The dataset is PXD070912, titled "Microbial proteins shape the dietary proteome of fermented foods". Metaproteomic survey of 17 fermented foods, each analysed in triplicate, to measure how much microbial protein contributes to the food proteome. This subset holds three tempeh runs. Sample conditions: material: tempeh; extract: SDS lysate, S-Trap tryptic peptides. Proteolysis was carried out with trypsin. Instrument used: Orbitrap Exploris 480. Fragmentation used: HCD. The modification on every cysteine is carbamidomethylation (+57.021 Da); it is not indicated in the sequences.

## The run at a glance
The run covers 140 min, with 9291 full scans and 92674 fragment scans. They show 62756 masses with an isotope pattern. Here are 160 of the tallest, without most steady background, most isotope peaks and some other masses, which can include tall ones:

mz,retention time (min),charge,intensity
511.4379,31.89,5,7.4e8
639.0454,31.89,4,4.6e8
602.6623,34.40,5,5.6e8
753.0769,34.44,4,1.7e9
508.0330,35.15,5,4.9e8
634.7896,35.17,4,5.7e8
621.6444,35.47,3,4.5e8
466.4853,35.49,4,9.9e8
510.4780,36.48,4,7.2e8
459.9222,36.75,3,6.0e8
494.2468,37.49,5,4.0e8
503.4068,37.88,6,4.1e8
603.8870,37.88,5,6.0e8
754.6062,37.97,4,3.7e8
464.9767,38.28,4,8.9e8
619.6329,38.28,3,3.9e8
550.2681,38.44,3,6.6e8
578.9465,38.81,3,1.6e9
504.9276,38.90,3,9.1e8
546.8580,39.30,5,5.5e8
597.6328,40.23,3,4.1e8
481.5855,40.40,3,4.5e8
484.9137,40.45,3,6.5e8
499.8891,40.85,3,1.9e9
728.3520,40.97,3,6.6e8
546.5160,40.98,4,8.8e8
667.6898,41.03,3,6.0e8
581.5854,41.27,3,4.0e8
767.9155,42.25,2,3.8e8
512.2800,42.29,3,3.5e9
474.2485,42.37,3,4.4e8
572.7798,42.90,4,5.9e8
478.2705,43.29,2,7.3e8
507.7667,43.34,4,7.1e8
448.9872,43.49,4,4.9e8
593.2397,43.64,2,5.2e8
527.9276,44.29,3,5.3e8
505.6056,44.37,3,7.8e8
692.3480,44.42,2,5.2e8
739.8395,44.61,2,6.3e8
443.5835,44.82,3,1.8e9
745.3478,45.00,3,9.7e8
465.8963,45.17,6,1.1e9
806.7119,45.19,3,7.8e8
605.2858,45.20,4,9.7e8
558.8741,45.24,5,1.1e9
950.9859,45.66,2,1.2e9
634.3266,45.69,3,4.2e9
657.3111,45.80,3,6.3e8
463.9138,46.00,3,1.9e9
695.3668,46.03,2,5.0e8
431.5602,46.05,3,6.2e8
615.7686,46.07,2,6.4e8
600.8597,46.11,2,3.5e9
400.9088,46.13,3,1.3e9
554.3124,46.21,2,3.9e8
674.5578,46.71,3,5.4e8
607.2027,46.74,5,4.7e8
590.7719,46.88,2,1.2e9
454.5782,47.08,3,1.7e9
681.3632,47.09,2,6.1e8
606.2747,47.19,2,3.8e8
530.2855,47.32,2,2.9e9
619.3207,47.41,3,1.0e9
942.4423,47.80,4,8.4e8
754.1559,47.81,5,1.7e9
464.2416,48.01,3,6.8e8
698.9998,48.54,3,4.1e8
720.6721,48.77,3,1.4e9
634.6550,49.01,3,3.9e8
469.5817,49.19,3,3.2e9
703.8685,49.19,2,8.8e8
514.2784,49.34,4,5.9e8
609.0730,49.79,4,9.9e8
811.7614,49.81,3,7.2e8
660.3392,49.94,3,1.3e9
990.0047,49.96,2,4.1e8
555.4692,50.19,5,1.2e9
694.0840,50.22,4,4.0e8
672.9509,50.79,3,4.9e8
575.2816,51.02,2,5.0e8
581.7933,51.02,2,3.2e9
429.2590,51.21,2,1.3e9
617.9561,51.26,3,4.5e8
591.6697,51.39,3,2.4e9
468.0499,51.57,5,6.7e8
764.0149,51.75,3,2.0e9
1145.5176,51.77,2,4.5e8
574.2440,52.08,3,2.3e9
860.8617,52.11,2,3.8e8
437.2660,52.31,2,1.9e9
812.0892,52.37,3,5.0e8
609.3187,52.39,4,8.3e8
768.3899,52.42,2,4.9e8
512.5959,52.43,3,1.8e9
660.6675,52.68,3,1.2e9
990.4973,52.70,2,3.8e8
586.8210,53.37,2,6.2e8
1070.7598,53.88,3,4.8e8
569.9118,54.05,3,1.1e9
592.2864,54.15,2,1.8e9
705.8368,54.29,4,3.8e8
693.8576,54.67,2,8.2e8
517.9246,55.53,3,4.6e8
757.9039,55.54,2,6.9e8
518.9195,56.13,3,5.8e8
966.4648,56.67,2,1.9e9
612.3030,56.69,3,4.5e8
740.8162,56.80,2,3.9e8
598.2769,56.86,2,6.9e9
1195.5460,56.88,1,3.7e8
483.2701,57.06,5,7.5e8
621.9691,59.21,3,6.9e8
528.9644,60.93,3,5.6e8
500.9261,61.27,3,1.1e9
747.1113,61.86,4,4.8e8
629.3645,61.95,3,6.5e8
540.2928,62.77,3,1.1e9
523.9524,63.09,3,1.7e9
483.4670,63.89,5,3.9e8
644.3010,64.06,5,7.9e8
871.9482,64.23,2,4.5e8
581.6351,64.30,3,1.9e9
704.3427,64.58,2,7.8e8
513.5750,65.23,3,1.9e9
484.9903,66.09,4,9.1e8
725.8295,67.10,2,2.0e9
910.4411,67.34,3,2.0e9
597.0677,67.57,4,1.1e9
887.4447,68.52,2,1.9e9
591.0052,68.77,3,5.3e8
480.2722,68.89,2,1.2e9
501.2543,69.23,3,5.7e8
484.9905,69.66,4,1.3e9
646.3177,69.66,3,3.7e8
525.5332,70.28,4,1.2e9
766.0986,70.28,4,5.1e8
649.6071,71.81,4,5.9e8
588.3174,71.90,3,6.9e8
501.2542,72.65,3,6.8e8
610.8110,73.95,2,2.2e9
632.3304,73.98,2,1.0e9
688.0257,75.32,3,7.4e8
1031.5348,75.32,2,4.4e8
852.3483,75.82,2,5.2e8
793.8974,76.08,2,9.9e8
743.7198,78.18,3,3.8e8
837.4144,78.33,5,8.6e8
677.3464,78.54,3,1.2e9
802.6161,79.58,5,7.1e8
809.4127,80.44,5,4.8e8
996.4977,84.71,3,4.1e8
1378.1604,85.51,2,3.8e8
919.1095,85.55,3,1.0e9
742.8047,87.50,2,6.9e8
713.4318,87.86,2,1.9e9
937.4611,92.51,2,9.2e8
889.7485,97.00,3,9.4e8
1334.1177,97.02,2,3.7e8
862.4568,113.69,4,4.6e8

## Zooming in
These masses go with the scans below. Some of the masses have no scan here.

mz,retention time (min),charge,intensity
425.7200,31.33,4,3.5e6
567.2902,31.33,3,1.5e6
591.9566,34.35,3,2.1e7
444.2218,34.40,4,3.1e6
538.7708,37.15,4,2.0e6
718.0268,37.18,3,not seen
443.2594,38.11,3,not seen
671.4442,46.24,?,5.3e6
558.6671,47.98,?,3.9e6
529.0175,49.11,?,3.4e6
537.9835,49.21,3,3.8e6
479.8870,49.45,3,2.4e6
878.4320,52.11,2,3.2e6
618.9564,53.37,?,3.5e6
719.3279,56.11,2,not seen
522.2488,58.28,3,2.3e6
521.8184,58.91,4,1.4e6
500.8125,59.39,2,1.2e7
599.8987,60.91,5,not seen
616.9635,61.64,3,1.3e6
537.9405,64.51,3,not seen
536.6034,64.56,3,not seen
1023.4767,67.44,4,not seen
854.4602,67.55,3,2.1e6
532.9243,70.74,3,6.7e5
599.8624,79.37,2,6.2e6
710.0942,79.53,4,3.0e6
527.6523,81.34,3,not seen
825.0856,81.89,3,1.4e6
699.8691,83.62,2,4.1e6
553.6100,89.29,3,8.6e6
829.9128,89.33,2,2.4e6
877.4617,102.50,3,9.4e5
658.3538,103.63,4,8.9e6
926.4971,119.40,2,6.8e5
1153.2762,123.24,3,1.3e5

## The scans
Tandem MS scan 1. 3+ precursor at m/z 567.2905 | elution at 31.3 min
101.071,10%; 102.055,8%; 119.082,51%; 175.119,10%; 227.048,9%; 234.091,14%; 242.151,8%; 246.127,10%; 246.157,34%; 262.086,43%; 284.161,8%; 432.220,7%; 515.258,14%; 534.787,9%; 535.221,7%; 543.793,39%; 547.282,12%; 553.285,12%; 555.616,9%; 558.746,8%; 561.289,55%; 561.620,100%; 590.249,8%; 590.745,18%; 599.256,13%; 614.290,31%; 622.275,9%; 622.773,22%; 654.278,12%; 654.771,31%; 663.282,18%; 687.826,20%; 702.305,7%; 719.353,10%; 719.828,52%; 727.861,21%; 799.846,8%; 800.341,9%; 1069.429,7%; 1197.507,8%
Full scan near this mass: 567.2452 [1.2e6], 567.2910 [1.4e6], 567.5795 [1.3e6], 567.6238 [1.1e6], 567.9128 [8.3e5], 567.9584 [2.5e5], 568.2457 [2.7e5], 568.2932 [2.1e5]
Annotation: 175.119 [y1+ +R] | 246.157 [y2+ +A] | 543.793 [y10++] | 614.290 [b6+] | 727.861 [b14++] | 534.787 [y10-H2O++] | 719.353 [b14-NH3++] | 102.055 [a1+] | 561.289 [parent-H2O+++] | 561.620 [parent-NH3+++]
Proposed peptide: EAAARDAREAAARDAR
Certainty: tentative

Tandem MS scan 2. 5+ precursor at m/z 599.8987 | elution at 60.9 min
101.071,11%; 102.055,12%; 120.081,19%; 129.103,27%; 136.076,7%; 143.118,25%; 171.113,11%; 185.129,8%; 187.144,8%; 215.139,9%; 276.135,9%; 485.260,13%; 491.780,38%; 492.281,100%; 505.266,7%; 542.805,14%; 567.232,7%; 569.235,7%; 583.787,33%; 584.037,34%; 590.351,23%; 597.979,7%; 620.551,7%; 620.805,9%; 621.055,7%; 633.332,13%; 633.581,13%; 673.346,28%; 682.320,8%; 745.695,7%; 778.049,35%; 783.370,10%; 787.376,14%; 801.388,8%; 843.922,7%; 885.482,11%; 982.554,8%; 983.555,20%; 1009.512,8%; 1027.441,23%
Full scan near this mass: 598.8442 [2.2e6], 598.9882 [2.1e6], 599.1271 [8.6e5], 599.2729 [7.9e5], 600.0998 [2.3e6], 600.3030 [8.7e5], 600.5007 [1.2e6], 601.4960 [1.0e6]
Annotation: 597.979 [y15+++] | 1009.512 [y17++ +PE] | 673.346 [y17+++] | 745.695 [y19+++ +GC] | 778.049 [y20+++ +P] | 101.071 [a2+] | 102.055 [Imm-E] | 120.081 [Imm-F]
Proposed peptide: GAIGFAFPGCPETFEKPQQQSSRRGSR
Certainty: tentative

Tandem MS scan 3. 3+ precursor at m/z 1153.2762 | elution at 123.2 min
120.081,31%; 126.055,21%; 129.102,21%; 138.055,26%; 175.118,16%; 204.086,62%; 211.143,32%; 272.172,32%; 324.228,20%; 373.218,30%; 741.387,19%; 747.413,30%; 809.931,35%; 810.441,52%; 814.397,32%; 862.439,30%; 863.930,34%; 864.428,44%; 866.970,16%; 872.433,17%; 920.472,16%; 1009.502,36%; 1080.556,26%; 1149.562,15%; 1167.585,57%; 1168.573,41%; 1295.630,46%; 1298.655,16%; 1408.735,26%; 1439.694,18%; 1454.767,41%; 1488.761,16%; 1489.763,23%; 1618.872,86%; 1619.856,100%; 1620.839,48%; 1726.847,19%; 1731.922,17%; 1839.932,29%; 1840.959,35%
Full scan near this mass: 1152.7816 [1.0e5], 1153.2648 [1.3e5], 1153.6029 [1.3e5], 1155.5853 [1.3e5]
Annotation: 175.118 [y1+ +R] | 272.172 [y2+ +P] | 373.218 [y3+ +T] | 747.413 [y6+ +LNF] | 862.439 [y7+ +D] | 1009.502 [y8+ +F] | 1080.556 [y9+ +A] | 1167.585 [y10+ +S] | 1295.630 [y11+ +Q] | 1408.735 [y12+ +L] | 1618.872 [y14+ +PL] | 809.931 [y14++] | 1731.922 [y15+ +L] | 1454.767 [y26++] | 1298.655 [b12+] | 814.397 [b15++ +SQN] | 1726.847 [b16+ +V] | 863.930 [b16++] | 1839.932 [b17+ +L] | 920.472 [b17++] | 1149.562 [y10-H2O+] | 211.143 [internal LP] | 324.228 [internal LPL] | 120.081 [Imm-F] | 864.428 [b16++ isotope]
Proposed peptide: SSDFLTYGLKSVSQNVLPLLQSAFDLNFTPR
Certainty: firm

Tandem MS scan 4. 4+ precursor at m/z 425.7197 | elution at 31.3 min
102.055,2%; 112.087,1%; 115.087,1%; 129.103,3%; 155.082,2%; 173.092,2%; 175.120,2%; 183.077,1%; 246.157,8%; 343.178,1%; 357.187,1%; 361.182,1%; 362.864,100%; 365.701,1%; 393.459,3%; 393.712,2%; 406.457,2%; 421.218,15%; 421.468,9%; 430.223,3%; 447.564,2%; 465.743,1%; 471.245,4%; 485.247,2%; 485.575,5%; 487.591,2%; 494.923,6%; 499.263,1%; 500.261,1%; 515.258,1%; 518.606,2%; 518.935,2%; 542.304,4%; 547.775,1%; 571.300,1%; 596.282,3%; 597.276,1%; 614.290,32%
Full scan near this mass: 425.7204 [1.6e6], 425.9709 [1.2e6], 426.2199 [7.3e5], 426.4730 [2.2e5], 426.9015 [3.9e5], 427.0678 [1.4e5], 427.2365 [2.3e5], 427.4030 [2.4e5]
Annotation: 175.120 [y1+ +R] | 246.157 [y2+ +A] | 361.182 [y3+ +D] | 365.701 [y7++] | 430.223 [y8++ +E] | 362.864 [y10+++ +AR] | 393.459 [y15++++] | 499.263 [b5+] | 614.290 [b6+ +D] | 421.218 [b8++ +AR] | 485.575 [b14+++] | 500.261 [y4-NH3+] | 571.300 [y5-NH3+] | 357.187 [y7-NH3++] | 183.077 [b2-H2O+] | 596.282 [b6-H2O+] | 547.775 [b11-H2O++] | 102.055 [a1+] | 173.092 [a2+] | 421.468 [parent-NH3++++] | 112.087 [Imm-R-NH3] | 393.712 [y15++++ isotope]
Proposed peptide: EAAARDAREAAARDAR
Certainty: good

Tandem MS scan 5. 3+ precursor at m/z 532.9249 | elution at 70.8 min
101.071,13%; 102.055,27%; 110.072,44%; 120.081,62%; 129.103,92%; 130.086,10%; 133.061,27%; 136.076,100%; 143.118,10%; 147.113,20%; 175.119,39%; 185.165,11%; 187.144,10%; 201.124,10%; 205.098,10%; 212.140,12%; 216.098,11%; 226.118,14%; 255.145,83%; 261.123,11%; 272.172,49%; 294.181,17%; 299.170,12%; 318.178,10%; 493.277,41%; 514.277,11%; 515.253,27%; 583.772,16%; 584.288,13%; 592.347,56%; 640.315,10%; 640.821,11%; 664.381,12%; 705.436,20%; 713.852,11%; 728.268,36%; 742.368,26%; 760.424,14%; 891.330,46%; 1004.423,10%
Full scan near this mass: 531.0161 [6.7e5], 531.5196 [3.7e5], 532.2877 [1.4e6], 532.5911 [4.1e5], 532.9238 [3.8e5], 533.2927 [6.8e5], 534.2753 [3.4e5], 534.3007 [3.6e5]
Annotation: 147.113 [y1+ +K] | 294.181 [y2+ +F] | 493.277 [y4+ +AQ] | 592.347 [y5+ +V] | 705.436 [y6+ +L] | 728.268 [b7+] | 891.330 [b8+ +Y] | 1004.423 [b9+ +L] | 129.103 [y1-H2O+] | 130.086 [y1-NH3+] | 299.170 [internal VAQ] | 101.071 [Imm-Q] | 102.055 [Imm-E] | 110.072 [Imm-H] | 120.081 [Imm-F] | 136.076 [Imm-Y]
Proposed peptide: SGHAMEDYLVAQFK selected as M+1
Certainty: good

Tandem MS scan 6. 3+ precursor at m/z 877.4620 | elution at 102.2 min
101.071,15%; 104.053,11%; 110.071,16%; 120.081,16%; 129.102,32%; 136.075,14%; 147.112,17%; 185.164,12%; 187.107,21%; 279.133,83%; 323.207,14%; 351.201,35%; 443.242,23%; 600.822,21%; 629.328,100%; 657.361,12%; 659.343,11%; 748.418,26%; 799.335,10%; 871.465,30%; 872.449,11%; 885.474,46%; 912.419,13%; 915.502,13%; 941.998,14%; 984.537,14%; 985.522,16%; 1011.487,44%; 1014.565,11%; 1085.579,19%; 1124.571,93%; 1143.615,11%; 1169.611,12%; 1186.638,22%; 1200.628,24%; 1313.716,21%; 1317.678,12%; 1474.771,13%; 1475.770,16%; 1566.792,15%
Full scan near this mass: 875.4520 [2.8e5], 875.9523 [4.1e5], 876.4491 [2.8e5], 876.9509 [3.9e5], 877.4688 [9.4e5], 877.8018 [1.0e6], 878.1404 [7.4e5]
Annotation: 147.112 [y1+ +K] | 748.418 [y7+] | 885.474 [y8+ +H] | 443.242 [y8++] | 984.537 [y9+ +V] | 1085.579 [y10+ +T] | 1186.638 [y11+ +T] | 1317.678 [y12+ +M] | 659.343 [y12++] | 915.502 [b8+] | 1014.565 [b9+ +V] | 1143.615 [b10+ +E] | 1200.628 [b11+ +G] | 600.822 [b11++] | 1313.716 [b12+ +L] | 657.361 [b12++] | 941.998 [b17++] | 129.102 [y1-H2O+] | 1169.611 [y11-NH3+] | 185.164 [a2+] | 871.465 [parent-H2O+++] | 101.071 [Imm-Q] | 104.053 [Imm-M] | 110.071 [Imm-H] | 120.081 [Imm-F]
Proposed peptide: VINDRFGIVEGLMTTVHSITATQK
Certainty: good

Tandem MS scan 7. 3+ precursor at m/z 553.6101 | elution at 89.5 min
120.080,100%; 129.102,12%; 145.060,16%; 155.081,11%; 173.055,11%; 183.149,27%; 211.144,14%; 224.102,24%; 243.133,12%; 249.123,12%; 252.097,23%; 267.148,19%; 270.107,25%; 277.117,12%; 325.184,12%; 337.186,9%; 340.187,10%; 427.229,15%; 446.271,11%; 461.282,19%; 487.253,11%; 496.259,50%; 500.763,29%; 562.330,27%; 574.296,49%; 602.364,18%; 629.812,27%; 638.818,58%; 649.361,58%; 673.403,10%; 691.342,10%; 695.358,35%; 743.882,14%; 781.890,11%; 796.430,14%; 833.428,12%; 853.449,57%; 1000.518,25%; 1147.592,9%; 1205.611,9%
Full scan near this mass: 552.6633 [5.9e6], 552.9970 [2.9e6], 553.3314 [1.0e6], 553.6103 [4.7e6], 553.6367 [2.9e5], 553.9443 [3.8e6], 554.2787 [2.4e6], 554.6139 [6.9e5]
Annotation: 461.282 [y4+] | 562.330 [y5+ +T] | 649.361 [y6+ +S] | 325.184 [y6++] | 796.430 [y7+ +F] | 853.449 [y8+ +G] | 427.229 [y8++] | 1000.518 [y9+ +F] | 500.763 [y9++] | 1147.592 [y10+ +F] | 574.296 [y10++] | 638.818 [y11++ +E] | 695.358 [y12++ +L] | 743.882 [y13++ +P] | 496.259 [y13+++] | 173.055 [b2+ +DG] | 270.107 [b3+ +P] | 129.102 [y1-H2O+] | 629.812 [y11-H2O++] | 252.097 [b3-H2O+] | 145.060 [a2+] | 155.081 [internal GP] | 183.149 [internal PL-CO] | 211.144 [internal PL] | 243.133 [internal LE] | 249.123 [internal EF-CO] | 277.117 [internal EF] | 340.187 [internal PLE] | 487.253 [internal PLEF] | 691.342 [internal PLEFFG] | 120.080 [Imm-F]
Proposed peptide: DGPLEFFGFSTSARK
Certainty: firm

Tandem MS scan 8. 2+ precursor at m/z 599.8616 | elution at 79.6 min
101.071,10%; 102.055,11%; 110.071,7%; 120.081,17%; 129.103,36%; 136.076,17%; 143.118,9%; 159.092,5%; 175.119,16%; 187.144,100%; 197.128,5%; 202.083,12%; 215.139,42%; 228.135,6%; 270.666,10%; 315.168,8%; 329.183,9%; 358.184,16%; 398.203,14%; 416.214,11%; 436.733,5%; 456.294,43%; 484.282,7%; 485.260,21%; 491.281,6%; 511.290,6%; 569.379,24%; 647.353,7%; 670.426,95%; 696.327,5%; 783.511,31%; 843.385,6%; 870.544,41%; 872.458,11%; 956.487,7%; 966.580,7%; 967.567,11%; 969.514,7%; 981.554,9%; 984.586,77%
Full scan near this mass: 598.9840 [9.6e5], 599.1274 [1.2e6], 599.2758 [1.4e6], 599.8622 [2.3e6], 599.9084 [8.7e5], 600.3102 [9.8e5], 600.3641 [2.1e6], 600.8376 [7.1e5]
Annotation: 175.119 [y1+ +R] | 456.294 [y4+ +PAL] | 569.379 [y5+ +L] | 670.426 [y6+ +T] | 783.511 [y7+ +L] | 870.544 [y8+ +S] | 984.586 [y9+ +N] | 215.139 [b2+ +TL] | 329.183 [b3+ +N] | 416.214 [b4+ +S] | 966.580 [y9-H2O+] | 967.567 [y9-NH3+] | 484.282 [y9-NH3++] | 197.128 [b2-H2O+] | 398.203 [b4-H2O+] | 511.290 [b5-H2O+] | 187.144 [a2+] | 202.083 [internal NS] | 228.135 [internal LN] | 315.168 [internal LNS]
Proposed peptide: TLNSLTLPALR
Certainty: firm

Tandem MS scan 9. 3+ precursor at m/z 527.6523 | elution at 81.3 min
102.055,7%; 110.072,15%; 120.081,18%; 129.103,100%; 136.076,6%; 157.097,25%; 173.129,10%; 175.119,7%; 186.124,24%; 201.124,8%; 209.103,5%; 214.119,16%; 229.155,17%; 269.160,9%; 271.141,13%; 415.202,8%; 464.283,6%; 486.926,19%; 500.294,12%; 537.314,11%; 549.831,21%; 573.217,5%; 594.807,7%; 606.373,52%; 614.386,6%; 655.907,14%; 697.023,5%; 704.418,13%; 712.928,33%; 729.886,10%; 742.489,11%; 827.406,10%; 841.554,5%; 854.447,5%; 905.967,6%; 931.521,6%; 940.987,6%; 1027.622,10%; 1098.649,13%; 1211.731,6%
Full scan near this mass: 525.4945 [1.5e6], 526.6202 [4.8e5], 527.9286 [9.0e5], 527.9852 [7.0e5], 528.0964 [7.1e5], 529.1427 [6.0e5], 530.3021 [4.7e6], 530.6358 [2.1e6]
Annotation: 614.386 [y6+] | 655.907 [y13++] | 712.928 [y14++ +N] | 157.097 [b2+ +GV] | 271.141 [b3+ +N] | 704.418 [y14-NH3++] | 129.103 [a2+]
Proposed peptide: GVNKLADLVGVTLGPK
Certainty: speculative

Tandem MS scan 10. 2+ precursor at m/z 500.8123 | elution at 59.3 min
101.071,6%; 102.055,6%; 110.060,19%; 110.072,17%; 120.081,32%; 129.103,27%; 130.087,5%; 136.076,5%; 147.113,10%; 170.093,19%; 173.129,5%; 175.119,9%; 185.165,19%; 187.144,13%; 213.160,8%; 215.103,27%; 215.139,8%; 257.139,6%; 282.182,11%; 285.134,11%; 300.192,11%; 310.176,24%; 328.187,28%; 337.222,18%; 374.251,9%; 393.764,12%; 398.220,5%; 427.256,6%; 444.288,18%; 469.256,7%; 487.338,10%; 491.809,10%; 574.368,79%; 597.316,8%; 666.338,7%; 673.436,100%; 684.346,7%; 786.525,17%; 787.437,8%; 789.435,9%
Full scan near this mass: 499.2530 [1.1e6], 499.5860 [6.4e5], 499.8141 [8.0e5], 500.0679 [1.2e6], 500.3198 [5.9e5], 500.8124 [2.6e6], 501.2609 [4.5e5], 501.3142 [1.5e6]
Annotation: 175.119 [y1+ +R] | 374.251 [y3+ +KA] | 487.338 [y4+ +I] | 574.368 [y5+ +S] | 673.436 [y6+ +V] | 337.222 [y6++] | 786.525 [y7+ +I] | 393.764 [y7++] | 444.288 [y8++ +T] | 215.103 [b2+ +[+42.0106]-AT] | 328.187 [b3+ +I] | 427.256 [b4+ +V] | 310.176 [b3-H2O+] | 300.192 [a3+] | 491.809 [parent-H2O++] | 185.165 [internal IV-CO] | 187.144 [internal TI-CO] | 213.160 [internal IV] | 215.139 [internal TI]
Proposed peptide: [+42.0106]-ATIVSIKAR
Certainty: firm

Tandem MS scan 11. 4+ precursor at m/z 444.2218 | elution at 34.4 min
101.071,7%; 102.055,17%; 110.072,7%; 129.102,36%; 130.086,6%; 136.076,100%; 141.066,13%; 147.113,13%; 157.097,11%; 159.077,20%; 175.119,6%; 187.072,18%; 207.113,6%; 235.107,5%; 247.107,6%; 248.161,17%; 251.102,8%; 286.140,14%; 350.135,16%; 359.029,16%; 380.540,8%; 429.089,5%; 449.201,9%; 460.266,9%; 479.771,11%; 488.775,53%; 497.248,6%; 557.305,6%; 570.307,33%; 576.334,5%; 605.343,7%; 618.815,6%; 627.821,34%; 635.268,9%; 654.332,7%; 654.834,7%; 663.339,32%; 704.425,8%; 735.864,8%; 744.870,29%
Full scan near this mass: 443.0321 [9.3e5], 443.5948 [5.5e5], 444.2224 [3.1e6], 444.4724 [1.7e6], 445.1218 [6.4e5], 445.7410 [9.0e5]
Annotation: 147.113 [y1+ +K] | 248.161 [y2+ +T] | 576.334 [y5+ +AKE] | 704.425 [y6+ +K] | 460.266 [y8++ +SQ] | 488.775 [y9++ +G] | 570.307 [y10++ +Y] | 380.540 [y10+++] | 627.821 [y11++ +D] | 663.339 [y12++ +A] | 744.870 [y13++ +Y] | 157.097 [b2+ +VG] | 286.140 [b3+ +E] | 449.201 [b4+ +Y] | 635.268 [b6+ +AD] | 130.086 [y1-NH3+] | 479.771 [y9-H2O++] | 618.815 [y11-H2O++] | 654.332 [y12-H2O++] | 735.864 [y13-H2O++] | 129.102 [a2+] | 159.077 [internal GE-CO] | 187.072 [internal GE] | 207.113 [internal YA-CO] | 235.107 [internal YA] | 350.135 [internal GEY] | 101.071 [Imm-Q] | 102.055 [Imm-E] | 136.076 [Imm-Y] | 654.834 [y12-H2O++ isotope]
Proposed peptide: VGEYADYGSQKAKETK
Certainty: firm

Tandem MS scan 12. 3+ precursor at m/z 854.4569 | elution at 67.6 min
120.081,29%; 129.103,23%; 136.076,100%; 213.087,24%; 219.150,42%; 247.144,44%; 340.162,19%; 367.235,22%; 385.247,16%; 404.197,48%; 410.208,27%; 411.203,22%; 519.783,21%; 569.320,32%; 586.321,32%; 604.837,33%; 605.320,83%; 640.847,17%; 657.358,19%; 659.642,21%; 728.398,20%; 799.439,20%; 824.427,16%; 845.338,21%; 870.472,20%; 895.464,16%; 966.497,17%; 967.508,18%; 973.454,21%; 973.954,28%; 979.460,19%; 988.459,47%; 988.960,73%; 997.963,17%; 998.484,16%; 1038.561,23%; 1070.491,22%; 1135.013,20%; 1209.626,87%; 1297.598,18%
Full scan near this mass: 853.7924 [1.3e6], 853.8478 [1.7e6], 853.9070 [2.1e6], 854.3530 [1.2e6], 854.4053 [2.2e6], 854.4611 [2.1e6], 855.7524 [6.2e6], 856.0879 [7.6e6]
Annotation: 586.321 [y6+] | 657.358 [y7+ +A] | 728.398 [y8+ +A] | 799.439 [y9+ +A] | 870.472 [y10+ +A] | 1209.626 [y15+] | 605.320 [y15++] | 385.247 [b4+] | 1038.561 [b13+] | 129.103 [y1-H2O+] | 367.235 [b4-H2O+] | 340.162 [internal PGGGA] | 411.203 [internal PGGGAA]
Proposed peptide: LATVPSGGGGAVAVAAAPGGGAAAAAPAAEAK selected as M+2
Certainty: good

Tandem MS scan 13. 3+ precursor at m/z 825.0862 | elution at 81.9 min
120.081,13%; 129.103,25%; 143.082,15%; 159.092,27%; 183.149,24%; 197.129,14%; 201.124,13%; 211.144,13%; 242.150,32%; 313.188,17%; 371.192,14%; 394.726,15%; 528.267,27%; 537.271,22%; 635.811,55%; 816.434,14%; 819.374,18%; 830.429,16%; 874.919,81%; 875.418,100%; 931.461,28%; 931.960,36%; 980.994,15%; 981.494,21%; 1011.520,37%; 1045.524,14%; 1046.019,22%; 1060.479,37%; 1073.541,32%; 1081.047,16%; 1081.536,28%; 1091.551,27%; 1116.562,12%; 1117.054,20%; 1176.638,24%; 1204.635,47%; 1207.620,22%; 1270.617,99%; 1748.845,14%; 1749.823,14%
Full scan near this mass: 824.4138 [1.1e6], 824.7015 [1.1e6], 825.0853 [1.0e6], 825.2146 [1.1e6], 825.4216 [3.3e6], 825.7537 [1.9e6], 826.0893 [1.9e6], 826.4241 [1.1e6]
Annotation: 1207.620 [y11+] | 1748.845 [y16+] | 874.919 [y16++] | 931.461 [y17++ +I] | 980.994 [y18++ +V] | 1045.524 [y19++ +E] | 1081.047 [y20++ +A] | 1116.562 [y21++ +A] | 143.082 [b2+ +AA] | 242.150 [b3+ +V] | 313.188 [b4+ +A] | 371.192 [internal VAAE] | 120.081 [Imm-F] | 875.418 [y16++ isotope] | 931.960 [y17++ isotope] | 981.494 [y18++ isotope] | 1046.019 [y19++ isotope] | 1117.054 [y21++ isotope]
Proposed peptide: AAVAAEVIPAEDEPKFNPFSGTGR
Certainty: good
Probably co-isolated: VSVRNPYSTSIPICEINYSFK, 3+, precursor 825.42. Ions: 816.434 [b7+] | 1060.479 [y8+] | 1091.551 [b10+] | 1204.635 [b11+] | 1270.617 [y10+]

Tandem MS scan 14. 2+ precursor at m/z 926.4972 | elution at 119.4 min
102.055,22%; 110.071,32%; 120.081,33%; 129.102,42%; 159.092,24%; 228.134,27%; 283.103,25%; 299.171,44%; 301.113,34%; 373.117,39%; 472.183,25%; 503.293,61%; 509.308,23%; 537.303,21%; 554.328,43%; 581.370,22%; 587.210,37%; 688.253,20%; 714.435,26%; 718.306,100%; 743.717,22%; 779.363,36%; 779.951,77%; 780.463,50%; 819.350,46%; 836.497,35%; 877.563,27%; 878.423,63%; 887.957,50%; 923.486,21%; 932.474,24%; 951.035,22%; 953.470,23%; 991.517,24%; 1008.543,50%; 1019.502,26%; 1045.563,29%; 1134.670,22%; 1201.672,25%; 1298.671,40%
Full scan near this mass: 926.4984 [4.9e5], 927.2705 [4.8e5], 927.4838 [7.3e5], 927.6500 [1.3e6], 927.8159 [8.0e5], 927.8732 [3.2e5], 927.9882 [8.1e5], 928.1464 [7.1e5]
Annotation: 718.306 [y6+] | 819.350 [y7+ +T] | 1298.671 [y12+] | 554.328 [b6+] | 877.563 [b9+ +PLL] | 1134.670 [b12+ +GVT] | 537.303 [b6-NH3+] | 373.117 [internal PCD] | 472.183 [internal PCDV] | 587.210 [internal PCDVD]
Proposed peptide: GLVGQVPLLGVTPCDVDL
Certainty: tentative

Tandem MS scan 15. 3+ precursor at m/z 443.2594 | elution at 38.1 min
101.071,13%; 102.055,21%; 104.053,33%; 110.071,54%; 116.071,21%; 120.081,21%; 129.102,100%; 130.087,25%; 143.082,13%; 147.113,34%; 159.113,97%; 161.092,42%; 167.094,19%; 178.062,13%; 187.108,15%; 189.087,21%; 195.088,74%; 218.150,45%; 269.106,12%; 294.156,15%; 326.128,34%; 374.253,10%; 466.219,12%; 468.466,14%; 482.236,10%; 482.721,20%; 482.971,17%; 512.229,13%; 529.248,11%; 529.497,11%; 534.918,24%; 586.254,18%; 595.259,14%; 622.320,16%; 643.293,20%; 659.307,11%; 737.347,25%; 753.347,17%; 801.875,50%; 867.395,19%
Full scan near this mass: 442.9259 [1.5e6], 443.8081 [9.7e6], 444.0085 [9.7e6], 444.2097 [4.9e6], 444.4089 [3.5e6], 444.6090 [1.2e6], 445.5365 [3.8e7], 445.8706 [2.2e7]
Annotation: 374.253 [y3+ +AKR] | 101.071 [Imm-Q]
Proposed peptide: NGDRLVGQIAKR selected as M+1
Certainty: speculative

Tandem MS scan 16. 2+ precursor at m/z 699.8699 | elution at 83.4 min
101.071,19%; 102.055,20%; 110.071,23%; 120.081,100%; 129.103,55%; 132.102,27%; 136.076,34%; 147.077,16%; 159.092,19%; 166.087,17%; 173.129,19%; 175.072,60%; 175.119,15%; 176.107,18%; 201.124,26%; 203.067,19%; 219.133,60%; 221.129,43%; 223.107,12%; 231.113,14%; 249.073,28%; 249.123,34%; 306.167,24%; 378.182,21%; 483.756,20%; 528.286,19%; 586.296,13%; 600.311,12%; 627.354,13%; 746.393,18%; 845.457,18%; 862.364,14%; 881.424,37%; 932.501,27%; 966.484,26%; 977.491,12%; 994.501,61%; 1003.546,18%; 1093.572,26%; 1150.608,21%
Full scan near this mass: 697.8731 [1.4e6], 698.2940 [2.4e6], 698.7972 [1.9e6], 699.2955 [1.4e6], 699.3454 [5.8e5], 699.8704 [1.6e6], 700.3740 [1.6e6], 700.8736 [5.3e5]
Annotation: 132.102 [y1+ +L] | 219.133 [y2+ +S] | 306.167 [y3+ +S] | 932.501 [y9+] | 1003.546 [y10+ +A] | 1150.608 [y11+ +F] | 249.123 [b2+ +FT] | 881.424 [b8+] | 994.501 [b9+ +I] | 1093.572 [b10+ +V] | 201.124 [y2-H2O+] | 231.113 [b2-H2O+] | 378.182 [b3-H2O+] | 221.129 [a2+] | 147.077 [internal SS-CO] | 175.072 [internal SS] | 120.081 [Imm-F]
Proposed peptide: FTFAGKDNIVSSL
Certainty: firm

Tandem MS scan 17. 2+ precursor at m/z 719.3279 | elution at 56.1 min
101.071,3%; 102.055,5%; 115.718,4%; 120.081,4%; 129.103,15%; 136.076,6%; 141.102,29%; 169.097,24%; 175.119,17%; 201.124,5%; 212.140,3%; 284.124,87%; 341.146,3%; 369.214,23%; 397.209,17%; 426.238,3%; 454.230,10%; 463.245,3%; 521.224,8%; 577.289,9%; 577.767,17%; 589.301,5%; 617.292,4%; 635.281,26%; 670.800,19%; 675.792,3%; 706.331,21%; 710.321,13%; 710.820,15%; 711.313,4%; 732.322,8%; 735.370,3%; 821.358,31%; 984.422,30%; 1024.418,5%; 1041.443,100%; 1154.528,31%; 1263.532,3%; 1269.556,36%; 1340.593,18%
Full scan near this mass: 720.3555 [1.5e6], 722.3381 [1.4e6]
Annotation: 175.119 [y1+ +R] | 463.245 [y3+ +CK] | 577.289 [y4+ +N] | 706.331 [y5+ +E] | 821.358 [y6+ +D] | 984.422 [y7+ +Y] | 1041.443 [y8+ +G] | 521.224 [y8++] | 1154.528 [y9+ +L] | 577.767 [y9++] | 1269.556 [y10+ +D] | 635.281 [y10++] | 1340.593 [y11+ +A] | 670.800 [y11++] | 169.097 [b2+ +PA] | 284.124 [b3+ +D] | 397.209 [b4+ +L] | 454.230 [b5+ +G] | 617.292 [b6+ +Y] | 732.322 [b7+ +D] | 1263.532 [b11+] | 1024.418 [y8-NH3+] | 141.102 [a2+] | 369.214 [a4+] | 426.238 [a5+] | 589.301 [a6+] | 710.321 [parent-H2O++] | 710.820 [parent-NH3++] | 102.055 [Imm-E] | 136.076 [Imm-Y]
Proposed peptide: PADLGYDENCKR
Certainty: firm

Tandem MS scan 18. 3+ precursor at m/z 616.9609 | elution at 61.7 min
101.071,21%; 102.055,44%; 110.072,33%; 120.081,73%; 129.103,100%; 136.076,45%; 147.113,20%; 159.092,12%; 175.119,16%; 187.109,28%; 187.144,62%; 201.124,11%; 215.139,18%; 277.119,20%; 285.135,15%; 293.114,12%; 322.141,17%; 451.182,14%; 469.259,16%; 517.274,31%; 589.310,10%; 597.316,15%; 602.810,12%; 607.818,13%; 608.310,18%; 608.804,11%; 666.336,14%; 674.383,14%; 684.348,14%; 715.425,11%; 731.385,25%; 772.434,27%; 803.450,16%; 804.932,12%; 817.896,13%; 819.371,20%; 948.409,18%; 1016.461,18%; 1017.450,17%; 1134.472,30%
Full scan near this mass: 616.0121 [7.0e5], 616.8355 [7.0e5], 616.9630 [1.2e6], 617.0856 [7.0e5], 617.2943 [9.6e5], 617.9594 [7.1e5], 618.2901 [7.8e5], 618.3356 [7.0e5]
Annotation: 175.119 [y1+ +R] | 517.274 [y4+ +NVE] | 772.434 [y7+ +GVV] | 817.896 [y14++] | 819.371 [b7+] | 948.409 [b8+ +E] | 1134.472 [b10+ +EG] | 187.109 [a2+] | 102.055 [Imm-E] | 120.081 [Imm-F]
Proposed peptide: DVGRFDEEEGVVNVER
Certainty: good

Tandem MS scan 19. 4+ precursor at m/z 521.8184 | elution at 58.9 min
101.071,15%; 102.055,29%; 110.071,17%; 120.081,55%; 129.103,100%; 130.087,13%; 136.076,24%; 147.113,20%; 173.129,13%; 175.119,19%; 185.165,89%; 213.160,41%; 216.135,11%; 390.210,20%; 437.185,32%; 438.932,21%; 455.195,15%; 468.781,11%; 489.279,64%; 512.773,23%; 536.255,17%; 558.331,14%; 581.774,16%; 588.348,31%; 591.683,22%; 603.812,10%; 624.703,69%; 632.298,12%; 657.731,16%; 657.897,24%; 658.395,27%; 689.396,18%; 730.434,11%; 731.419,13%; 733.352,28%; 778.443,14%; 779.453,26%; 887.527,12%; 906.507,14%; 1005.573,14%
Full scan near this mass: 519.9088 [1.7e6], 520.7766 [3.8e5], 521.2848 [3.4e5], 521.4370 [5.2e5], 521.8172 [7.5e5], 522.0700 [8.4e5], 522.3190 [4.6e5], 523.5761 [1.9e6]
Annotation: no ion series assigned
Proposed peptide: no reliable match

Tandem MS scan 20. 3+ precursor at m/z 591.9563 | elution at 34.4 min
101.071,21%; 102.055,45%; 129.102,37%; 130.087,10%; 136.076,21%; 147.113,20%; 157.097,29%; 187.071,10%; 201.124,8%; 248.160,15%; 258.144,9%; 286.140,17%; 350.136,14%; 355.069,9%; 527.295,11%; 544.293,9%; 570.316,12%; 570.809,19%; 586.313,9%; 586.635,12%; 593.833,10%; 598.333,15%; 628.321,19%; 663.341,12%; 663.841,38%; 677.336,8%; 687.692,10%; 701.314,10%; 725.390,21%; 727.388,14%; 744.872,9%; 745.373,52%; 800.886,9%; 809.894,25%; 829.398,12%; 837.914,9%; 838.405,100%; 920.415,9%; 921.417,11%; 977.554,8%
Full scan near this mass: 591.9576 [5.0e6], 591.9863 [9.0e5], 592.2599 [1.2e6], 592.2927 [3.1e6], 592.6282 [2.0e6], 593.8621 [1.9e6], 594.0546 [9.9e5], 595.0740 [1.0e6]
Same neutral mass as scan 11, in a different charge state and at about the same time. The peaks in common include that scan's b2+, b3+, y1+, y2+, y12++ and y13++.
Annotation: 147.113 [y1+ +K] | 248.160 [y2+ +T] | 663.341 [y12++] | 744.872 [y13++ +Y] | 837.914 [y15++ +GE] | 157.097 [b2+ +VG] | 286.140 [b3+ +E] | 130.087 [y1-NH3+] | 800.886 [y14-NH3++] | 829.398 [y15-NH3++] | 129.102 [a2+] | 258.144 [a3+] | 350.136 [internal GEY] | 101.071 [Imm-Q] | 102.055 [Imm-E] | 136.076 [Imm-Y]
Proposed peptide: VGEYADYGSQKAKETK
Certainty: good

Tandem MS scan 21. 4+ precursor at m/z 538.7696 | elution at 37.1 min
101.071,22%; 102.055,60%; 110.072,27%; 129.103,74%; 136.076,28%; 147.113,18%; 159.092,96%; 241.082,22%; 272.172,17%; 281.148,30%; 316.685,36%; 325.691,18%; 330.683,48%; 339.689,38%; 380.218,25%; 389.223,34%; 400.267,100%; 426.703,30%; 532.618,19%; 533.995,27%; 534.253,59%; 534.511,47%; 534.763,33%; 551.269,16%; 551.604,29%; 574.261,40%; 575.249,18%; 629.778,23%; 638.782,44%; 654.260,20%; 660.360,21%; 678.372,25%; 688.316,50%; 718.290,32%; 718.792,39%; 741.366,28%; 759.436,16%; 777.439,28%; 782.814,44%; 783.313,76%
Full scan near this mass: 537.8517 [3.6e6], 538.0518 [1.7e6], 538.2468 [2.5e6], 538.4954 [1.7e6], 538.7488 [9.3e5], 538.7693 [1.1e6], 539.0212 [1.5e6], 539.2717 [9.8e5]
Annotation: 147.113 [y1+ +K] | 741.366 [y7+] | 574.261 [y10++ +YDQ] | 638.782 [y11++ +E] | 688.316 [y12++ +V] | 678.372 [b6+] | 339.689 [b6++] | 777.439 [b7+ +V] | 389.223 [b7++] | 129.103 [y1-H2O+] | 426.703 [y8-NH3++] | 629.778 [y11-H2O++] | 281.148 [b5-H2O++] | 660.360 [b6-H2O+] | 330.683 [b6-H2O++] | 380.218 [b7-H2O++] | 102.055 [a1+] | 534.511 [parent-NH3++++] | 101.071 [Imm-Q] | 110.072 [Imm-H] | 136.076 [Imm-Y] | 534.763 [parent-NH3++++ isotope]
Proposed peptide: EGHRVVVVEYDQGGHQNTK
Certainty: good

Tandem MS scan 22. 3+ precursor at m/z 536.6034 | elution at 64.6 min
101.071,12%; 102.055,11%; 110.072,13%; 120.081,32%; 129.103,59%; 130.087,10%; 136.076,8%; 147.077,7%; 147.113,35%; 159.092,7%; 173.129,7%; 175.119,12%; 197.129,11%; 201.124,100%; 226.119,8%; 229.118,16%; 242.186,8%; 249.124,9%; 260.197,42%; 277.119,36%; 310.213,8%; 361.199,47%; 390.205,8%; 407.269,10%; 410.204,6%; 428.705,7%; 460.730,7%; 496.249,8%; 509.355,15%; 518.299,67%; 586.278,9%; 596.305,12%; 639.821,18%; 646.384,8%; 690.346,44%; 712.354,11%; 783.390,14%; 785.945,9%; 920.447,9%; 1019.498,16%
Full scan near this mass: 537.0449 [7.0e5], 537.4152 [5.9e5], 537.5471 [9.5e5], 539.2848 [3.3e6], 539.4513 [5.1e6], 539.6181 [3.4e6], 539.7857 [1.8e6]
Annotation: 175.119 [y1+ +R] | 361.199 [y2+ +W] | 712.354 [y5+ +HVD] | 783.390 [y6+ +A] | 920.447 [y7+ +H] | 460.730 [y7++] | 496.249 [y8++ +A] | 596.305 [y10++ +SL] | 639.821 [y11++ +S] | 690.346 [y12++ +T] | 229.118 [b2+ +DI] | 201.124 [a2+] | 110.072 [Imm-H] | 159.092 [Imm-W]
Proposed peptide: DITSSLAHAHVDWR
Certainty: firm

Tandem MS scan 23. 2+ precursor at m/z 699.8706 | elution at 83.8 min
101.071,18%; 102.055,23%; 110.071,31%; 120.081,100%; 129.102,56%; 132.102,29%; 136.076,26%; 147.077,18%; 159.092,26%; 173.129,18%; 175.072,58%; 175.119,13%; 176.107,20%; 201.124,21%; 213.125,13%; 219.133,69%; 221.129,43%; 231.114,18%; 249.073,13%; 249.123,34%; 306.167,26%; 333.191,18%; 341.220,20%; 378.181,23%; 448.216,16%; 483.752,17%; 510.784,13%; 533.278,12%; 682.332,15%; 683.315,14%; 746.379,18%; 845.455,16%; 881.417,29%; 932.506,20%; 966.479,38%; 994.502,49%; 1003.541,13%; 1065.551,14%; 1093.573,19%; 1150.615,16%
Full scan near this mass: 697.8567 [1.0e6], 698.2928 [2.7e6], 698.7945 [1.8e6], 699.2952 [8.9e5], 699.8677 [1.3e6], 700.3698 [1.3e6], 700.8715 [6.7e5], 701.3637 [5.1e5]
The same precursor as scan 16 and at about the same time. Recurring here: that scan's b9+, b10+, y1+, y2+, y3+, y9+, y10+ and y11+.
Annotation: 132.102 [y1+ +L] | 219.133 [y2+ +S] | 306.167 [y3+ +S] | 932.506 [y9+] | 1003.541 [y10+ +A] | 1150.615 [y11+ +F] | 249.123 [b2+ +FT] | 881.417 [b8+] | 994.502 [b9+ +I] | 1093.573 [b10+ +V] | 201.124 [y2-H2O+] | 231.114 [b2-H2O+] | 378.181 [b3-H2O+] | 221.129 [a2+] | 147.077 [internal SS-CO] | 175.072 [internal SS] | 120.081 [Imm-F]
Proposed peptide: FTFAGKDNIVSSL
Certainty: firm

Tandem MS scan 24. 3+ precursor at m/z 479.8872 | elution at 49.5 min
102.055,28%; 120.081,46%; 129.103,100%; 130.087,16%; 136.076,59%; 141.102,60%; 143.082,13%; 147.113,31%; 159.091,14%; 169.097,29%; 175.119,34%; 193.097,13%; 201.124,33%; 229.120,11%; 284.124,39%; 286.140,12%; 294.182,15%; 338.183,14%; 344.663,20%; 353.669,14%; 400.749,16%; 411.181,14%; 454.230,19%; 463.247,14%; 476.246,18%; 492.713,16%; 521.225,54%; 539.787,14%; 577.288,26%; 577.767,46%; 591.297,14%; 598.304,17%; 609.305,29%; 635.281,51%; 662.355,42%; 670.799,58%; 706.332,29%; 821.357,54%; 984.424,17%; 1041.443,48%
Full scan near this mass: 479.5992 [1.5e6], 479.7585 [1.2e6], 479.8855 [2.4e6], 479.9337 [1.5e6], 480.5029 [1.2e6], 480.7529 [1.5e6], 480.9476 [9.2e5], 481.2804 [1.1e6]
Same neutral mass as scan 17, at another charge, but 7 min earlier. The peaks in common include scan 17's y5+, y6+, y7+, y8+, y8++, y9++, y10++ and y11++.
Annotation: 175.119 [y1+ +R] | 463.247 [y3+ +CK] | 577.288 [y4+ +N] | 706.332 [y5+ +E] | 353.669 [y5++] | 821.357 [y6+ +D] | 411.181 [y6++] | 984.424 [y7+ +Y] | 492.713 [y7++] | 1041.443 [y8+ +G] | 521.225 [y8++] | 577.767 [y9++ +L] | 635.281 [y10++ +D] | 670.799 [y11++ +A] | 169.097 [b2+ +PA] | 284.124 [b3+ +D] | 454.230 [b5+ +LG] | 344.663 [y5-H2O++] | 141.102 [a2+] | 201.124 [internal DL-CO] | 229.120 [internal DL] | 286.140 [internal DLG] | 102.055 [Imm-E] | 136.076 [Imm-Y]
Proposed peptide: PADLGYDENCKR
Certainty: firm

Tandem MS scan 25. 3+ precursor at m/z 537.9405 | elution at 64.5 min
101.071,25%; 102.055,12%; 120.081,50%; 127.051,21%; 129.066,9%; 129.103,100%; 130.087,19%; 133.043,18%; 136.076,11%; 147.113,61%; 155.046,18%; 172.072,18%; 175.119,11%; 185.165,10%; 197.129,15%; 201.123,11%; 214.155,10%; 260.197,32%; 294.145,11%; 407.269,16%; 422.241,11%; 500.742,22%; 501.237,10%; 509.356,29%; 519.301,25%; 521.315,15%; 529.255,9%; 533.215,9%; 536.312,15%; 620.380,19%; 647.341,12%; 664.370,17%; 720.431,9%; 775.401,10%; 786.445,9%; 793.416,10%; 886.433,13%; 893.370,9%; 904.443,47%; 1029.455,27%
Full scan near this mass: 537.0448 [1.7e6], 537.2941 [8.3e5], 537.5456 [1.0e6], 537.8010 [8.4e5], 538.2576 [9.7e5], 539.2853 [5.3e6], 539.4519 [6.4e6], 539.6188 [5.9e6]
Annotation: 294.145 [y2+ +FQ] | 422.241 [y3+ +K] | 521.315 [y4+ +V] | 620.380 [y5+ +V] | 533.215 [b5+] | 893.370 [b8+ +ISC] | 129.066 [y1-H2O+] | 101.071 [Imm-Q] | 120.081 [Imm-F] | 133.043 [Imm-C(cam)]
Proposed peptide: KSSDDISCVVVKFQ
Certainty: good

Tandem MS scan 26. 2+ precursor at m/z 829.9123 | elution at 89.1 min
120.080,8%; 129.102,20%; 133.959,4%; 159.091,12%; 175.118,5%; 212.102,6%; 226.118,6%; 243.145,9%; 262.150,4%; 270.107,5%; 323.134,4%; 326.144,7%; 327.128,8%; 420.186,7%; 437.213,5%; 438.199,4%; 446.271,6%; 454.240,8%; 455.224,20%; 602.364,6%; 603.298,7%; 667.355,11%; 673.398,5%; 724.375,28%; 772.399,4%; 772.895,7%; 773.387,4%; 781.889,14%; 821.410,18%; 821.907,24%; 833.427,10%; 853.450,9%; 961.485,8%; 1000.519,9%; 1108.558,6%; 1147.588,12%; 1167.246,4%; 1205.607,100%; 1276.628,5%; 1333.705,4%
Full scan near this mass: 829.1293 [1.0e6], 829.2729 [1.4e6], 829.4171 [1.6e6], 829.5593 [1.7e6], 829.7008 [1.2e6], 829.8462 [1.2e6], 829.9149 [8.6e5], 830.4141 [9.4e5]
The same neutral mass as scan 7, at another charge and at about the same time. The peaks in common include scan 7's b3+, y8+, y9+ and y10+.
Annotation: 853.450 [y8+] | 1000.519 [y9+ +F] | 1147.588 [y10+ +F] | 1276.628 [y11+ +E] | 772.399 [y14++ +GPL] | 270.107 [b3+ +DGP] | 129.102 [y1-H2O+] | 120.080 [Imm-F] | 772.895 [y14++ isotope]
Proposed peptide: DGPLEFFGFSTSARK
Certainty: good

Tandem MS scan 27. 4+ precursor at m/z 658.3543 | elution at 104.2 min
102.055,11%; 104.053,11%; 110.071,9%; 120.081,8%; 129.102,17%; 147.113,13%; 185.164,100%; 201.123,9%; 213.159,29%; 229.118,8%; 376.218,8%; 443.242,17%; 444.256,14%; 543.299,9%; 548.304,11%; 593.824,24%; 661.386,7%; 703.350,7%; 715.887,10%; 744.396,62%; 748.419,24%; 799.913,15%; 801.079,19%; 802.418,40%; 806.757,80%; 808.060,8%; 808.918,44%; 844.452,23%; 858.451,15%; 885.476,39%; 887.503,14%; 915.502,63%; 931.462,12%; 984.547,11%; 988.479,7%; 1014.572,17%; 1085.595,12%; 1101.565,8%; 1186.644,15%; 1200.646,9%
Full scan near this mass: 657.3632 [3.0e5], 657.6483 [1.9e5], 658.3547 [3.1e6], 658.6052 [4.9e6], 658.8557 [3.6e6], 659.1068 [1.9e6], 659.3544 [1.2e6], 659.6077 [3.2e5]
Same neutral mass as scan 6, in a different charge state, but 2 min later. Recurring here: that scan's b11+, y1+, y7+, y8+, y8++, y9+, y10+ and y11+.
Annotation: 147.113 [y1+ +K] | 376.218 [y3+ +TQ] | 548.304 [y5+ +TA] | 661.386 [y6+ +I] | 748.419 [y7+ +S] | 885.476 [y8+ +H] | 443.242 [y8++] | 984.547 [y9+ +V] | 1085.595 [y10+ +T] | 543.299 [y10++] | 1186.644 [y11+ +T] | 593.824 [y11++] | 715.887 [y13++ +LM] | 744.396 [y14++ +G] | 808.918 [y15++ +E] | 858.451 [y16++ +V] | 806.757 [y22+++] | 844.452 [y23+++ +I] | 213.159 [b2+ +VI] | 802.418 [b7+] | 915.502 [b8+ +I] | 1014.572 [b9+ +V] | 1200.646 [b11+ +EG] | 129.102 [y1-H2O+] | 799.913 [y15-H2O++] | 185.164 [a2+] | 887.503 [a8+] | 201.123 [internal TV] | 229.118 [internal VE] | 102.055 [Imm-E] | 104.053 [Imm-M] | 110.071 [Imm-H] | 120.081 [Imm-F]
Proposed peptide: VINDRFGIVEGLMTTVHSITATQK
Certainty: firm

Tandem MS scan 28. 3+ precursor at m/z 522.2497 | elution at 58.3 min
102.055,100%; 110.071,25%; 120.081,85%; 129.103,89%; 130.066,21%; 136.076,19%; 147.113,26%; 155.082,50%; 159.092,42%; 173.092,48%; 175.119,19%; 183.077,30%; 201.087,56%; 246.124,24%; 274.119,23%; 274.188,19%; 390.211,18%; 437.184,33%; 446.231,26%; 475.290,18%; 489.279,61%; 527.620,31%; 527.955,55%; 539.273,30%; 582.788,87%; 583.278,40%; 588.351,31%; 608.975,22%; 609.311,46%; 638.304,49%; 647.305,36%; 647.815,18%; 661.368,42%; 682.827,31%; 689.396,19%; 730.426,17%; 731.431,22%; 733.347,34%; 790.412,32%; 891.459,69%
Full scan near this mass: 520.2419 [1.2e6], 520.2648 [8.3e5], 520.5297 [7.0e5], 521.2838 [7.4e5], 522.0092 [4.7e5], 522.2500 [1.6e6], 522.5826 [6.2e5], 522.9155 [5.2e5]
Annotation: 147.113 [y1+ +K] | 475.290 [y4+ +AKE] | 661.368 [y5+ +W] | 790.412 [y6+ +E] | 891.459 [y7+ +T] | 446.231 [y7++] | 539.273 [y8++ +W] | 582.788 [y9++ +S] | 647.305 [y10++ +E] | 682.827 [y11++ +A] | 201.087 [b2+ +EA] | 129.103 [y1-H2O+] | 130.066 [y2-NH3++] | 638.304 [y10-H2O++] | 183.077 [b2-H2O+] | 102.055 [a1+] | 173.092 [a2+] | 246.124 [internal SW-CO] | 274.119 [internal SW] | 159.092 [Imm-W]
Proposed peptide: EAAESWTEWAKEK
Certainty: firm

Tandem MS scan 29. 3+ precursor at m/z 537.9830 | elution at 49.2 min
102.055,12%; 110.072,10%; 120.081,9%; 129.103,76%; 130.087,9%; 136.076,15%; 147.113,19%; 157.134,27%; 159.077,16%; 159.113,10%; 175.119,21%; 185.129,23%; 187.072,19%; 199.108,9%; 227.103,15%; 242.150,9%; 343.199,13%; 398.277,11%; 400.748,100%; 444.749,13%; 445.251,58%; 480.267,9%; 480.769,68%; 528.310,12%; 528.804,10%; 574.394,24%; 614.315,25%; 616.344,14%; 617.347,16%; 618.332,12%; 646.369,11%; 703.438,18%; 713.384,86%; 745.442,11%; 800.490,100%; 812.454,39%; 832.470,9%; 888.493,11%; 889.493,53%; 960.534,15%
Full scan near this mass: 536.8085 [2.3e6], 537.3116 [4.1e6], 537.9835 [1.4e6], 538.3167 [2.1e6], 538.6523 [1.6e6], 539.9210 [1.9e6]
Annotation: 147.113 [y1+ +K] | 574.394 [y5+] | 703.438 [y6+ +E] | 800.490 [y7+ +P] | 400.748 [y7++] | 187.072 [b2+ +GE] | 614.315 [b6+] | 713.384 [b7+ +V] | 812.454 [b8+ +V] | 129.103 [y1-H2O+] | 130.087 [y1-NH3+] | 159.077 [a2+] | 199.108 [internal PE-CO] | 227.103 [internal PE] | 398.277 [internal VKAV] | 102.055 [Imm-E]
Proposed peptide: GEEVKAVVPESVLKK
Certainty: firm

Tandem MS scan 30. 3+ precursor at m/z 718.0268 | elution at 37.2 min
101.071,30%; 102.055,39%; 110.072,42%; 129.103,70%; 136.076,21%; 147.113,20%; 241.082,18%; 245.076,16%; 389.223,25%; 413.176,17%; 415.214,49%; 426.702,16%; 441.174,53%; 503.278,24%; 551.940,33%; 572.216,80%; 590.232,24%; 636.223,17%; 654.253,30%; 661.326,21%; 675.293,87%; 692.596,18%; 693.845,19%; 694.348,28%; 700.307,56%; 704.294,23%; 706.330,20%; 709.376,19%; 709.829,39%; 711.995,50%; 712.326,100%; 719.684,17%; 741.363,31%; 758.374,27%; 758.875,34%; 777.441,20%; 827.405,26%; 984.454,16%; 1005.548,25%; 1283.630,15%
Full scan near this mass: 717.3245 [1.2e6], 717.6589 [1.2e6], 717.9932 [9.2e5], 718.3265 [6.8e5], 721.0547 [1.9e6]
The same neutral mass as scan 21, at another charge and at about the same time. Recurring here: scan 21's b7+, b7++, y1+ and y7+.
Annotation: 147.113 [y1+ +K] | 741.363 [y7+] | 984.454 [y9+ +DQ] | 777.441 [b7+] | 389.223 [b7++] | 1005.548 [b9+ +VE] | 503.278 [b9++] | 1283.630 [b11+ +YD] | 129.103 [y1-H2O+] | 426.702 [y8-NH3++] | 102.055 [a1+] | 101.071 [Imm-Q] | 110.072 [Imm-H] | 136.076 [Imm-Y]
Proposed peptide: EGHRVVVVEYDQGGHQNTK
Certainty: good

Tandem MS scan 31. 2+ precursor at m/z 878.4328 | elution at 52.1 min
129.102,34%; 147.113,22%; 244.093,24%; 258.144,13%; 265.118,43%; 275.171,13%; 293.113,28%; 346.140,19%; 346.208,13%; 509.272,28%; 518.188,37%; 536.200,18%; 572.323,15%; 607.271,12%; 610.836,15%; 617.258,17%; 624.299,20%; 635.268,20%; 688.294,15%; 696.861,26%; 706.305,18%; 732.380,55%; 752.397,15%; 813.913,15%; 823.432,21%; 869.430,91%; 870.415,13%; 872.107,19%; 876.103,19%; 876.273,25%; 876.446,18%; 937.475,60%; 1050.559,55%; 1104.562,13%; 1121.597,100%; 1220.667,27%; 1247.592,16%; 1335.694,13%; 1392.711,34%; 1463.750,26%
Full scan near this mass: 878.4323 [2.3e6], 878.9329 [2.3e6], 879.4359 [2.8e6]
Annotation: 147.113 [y1+ +K] | 275.171 [y2+ +Q] | 346.208 [y3+ +A] | 509.272 [y4+ +Y] | 624.299 [y5+ +D] | 752.397 [y6+ +K] | 823.432 [y7+ +A] | 937.475 [y8+ +N] | 1050.559 [y9+ +L] | 1121.597 [y10+ +A] | 1220.667 [y11+ +V] | 610.836 [y11++] | 1335.694 [y12+ +D] | 1392.711 [y13+ +G] | 696.861 [y13++] | 1463.750 [y14+ +A] | 732.380 [y14++] | 813.913 [y15++ +Y] | 293.113 [b2+ +EY] | 536.200 [b5+ +AGD] | 635.268 [b6+ +V] | 706.305 [b7+ +A] | 1247.592 [b12+] | 129.102 [y1-H2O+] | 258.144 [y2-NH3+] | 607.271 [y5-NH3+] | 1104.562 [y10-NH3+] | 346.140 [b3-H2O+] | 518.188 [b5-H2O+] | 617.258 [b6-H2O+] | 688.294 [b7-H2O+] | 265.118 [a2+] | 869.430 [parent-H2O++] | 244.093 [internal AGD]
Proposed peptide: EYAGDVALNAKDYAQK
Certainty: firm

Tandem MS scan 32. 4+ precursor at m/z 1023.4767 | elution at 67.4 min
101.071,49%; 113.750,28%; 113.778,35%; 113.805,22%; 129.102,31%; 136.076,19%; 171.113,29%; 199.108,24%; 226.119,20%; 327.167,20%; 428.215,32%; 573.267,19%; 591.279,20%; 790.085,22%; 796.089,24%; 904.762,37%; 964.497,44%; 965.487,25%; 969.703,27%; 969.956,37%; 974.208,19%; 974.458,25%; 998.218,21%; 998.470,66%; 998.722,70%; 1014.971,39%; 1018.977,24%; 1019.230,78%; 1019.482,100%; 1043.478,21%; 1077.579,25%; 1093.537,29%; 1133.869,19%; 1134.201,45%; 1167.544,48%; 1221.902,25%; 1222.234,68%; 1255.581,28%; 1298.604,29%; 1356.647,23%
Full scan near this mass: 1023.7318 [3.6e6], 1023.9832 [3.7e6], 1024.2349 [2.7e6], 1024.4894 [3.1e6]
Annotation: 964.497 [y10+] | 1077.579 [y11+ +I] | 1093.537 [y21++] | 1356.647 [y25++] | 904.762 [y25+++] | 1133.869 [y31+++] | 1167.544 [y32+++ +T] | 1221.902 [y33+++ +Y] | 1255.581 [y34+++ +T] | 998.218 [y36++++ +PQ] | 199.108 [b2+ +TP] | 327.167 [b3+ +Q] | 428.215 [b4+ +T] | 591.279 [b5+ +Y] | 129.102 [y1-H2O+] | 573.267 [b5-H2O+] | 171.113 [a2+] | 1018.977 [parent-H2O++++] | 1019.230 [parent-NH3++++] | 101.071 [Imm-Q] | 136.076 [Imm-Y] | 998.470 [y36++++ isotope] | 998.722 [y36++++ 2nd isotope] | 1019.482 [parent-NH3++++ isotope] | 1134.201 [y31+++ isotope] | 1222.234 [y33+++ isotope]
Proposed peptide: TPQTYTTTQVEEPHYEPSNESSYTDKISSATTAIADK
Certainty: good

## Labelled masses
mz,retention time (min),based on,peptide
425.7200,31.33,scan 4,EAAARDAREAAARDAR
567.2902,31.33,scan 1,EAAARDAREAAARDAR (uncertain)
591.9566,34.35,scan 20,VGEYADYGSQKAKETK
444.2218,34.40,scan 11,VGEYADYGSQKAKETK
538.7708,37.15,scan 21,EGHRVVVVEYDQGGHQNTK
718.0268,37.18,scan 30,EGHRVVVVEYDQGGHQNTK
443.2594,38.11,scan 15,NGDRLVGQIAKR selected as M+1 (only a guess)
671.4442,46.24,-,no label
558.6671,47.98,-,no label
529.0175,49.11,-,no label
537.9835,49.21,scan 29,GEEVKAVVPESVLKK
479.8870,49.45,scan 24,PADLGYDENCKR
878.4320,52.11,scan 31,EYAGDVALNAKDYAQK
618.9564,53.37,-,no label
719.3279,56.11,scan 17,PADLGYDENCKR
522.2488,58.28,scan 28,EAAESWTEWAKEK
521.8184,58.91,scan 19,no label
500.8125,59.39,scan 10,[+42.0106]-ATIVSIKAR
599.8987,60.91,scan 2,GAIGFAFPGCPETFEKPQQQSSRRGSR (uncertain)
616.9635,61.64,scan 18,DVGRFDEEEGVVNVER
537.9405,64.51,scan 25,KSSDDISCVVVKFQ
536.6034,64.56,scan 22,DITSSLAHAHVDWR
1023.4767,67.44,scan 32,TPQTYTTTQVEEPHYEPSNESSYTDKISSATTAIADK
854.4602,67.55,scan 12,LATVPSGGGGAVAVAAAPGGGAAAAAPAAEAK selected as M+2
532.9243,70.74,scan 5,SGHAMEDYLVAQFK selected as M+1
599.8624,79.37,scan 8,TLNSLTLPALR
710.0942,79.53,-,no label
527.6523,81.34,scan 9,GVNKLADLVGVTLGPK (only a guess)
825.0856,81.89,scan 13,AAVAAEVIPAEDEPKFNPFSGTGR
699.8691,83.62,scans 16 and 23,FTFAGKDNIVSSL
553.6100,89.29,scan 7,DGPLEFFGFSTSARK
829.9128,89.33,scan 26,DGPLEFFGFSTSARK
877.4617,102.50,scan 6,VINDRFGIVEGLMTTVHSITATQK
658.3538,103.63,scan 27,VINDRFGIVEGLMTTVHSITATQK
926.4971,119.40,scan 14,GLVGQVPLLGVTPCDVDL (uncertain)
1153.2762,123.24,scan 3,SSDFLTYGLKSVSQNVLPLLQSAFDLNFTPR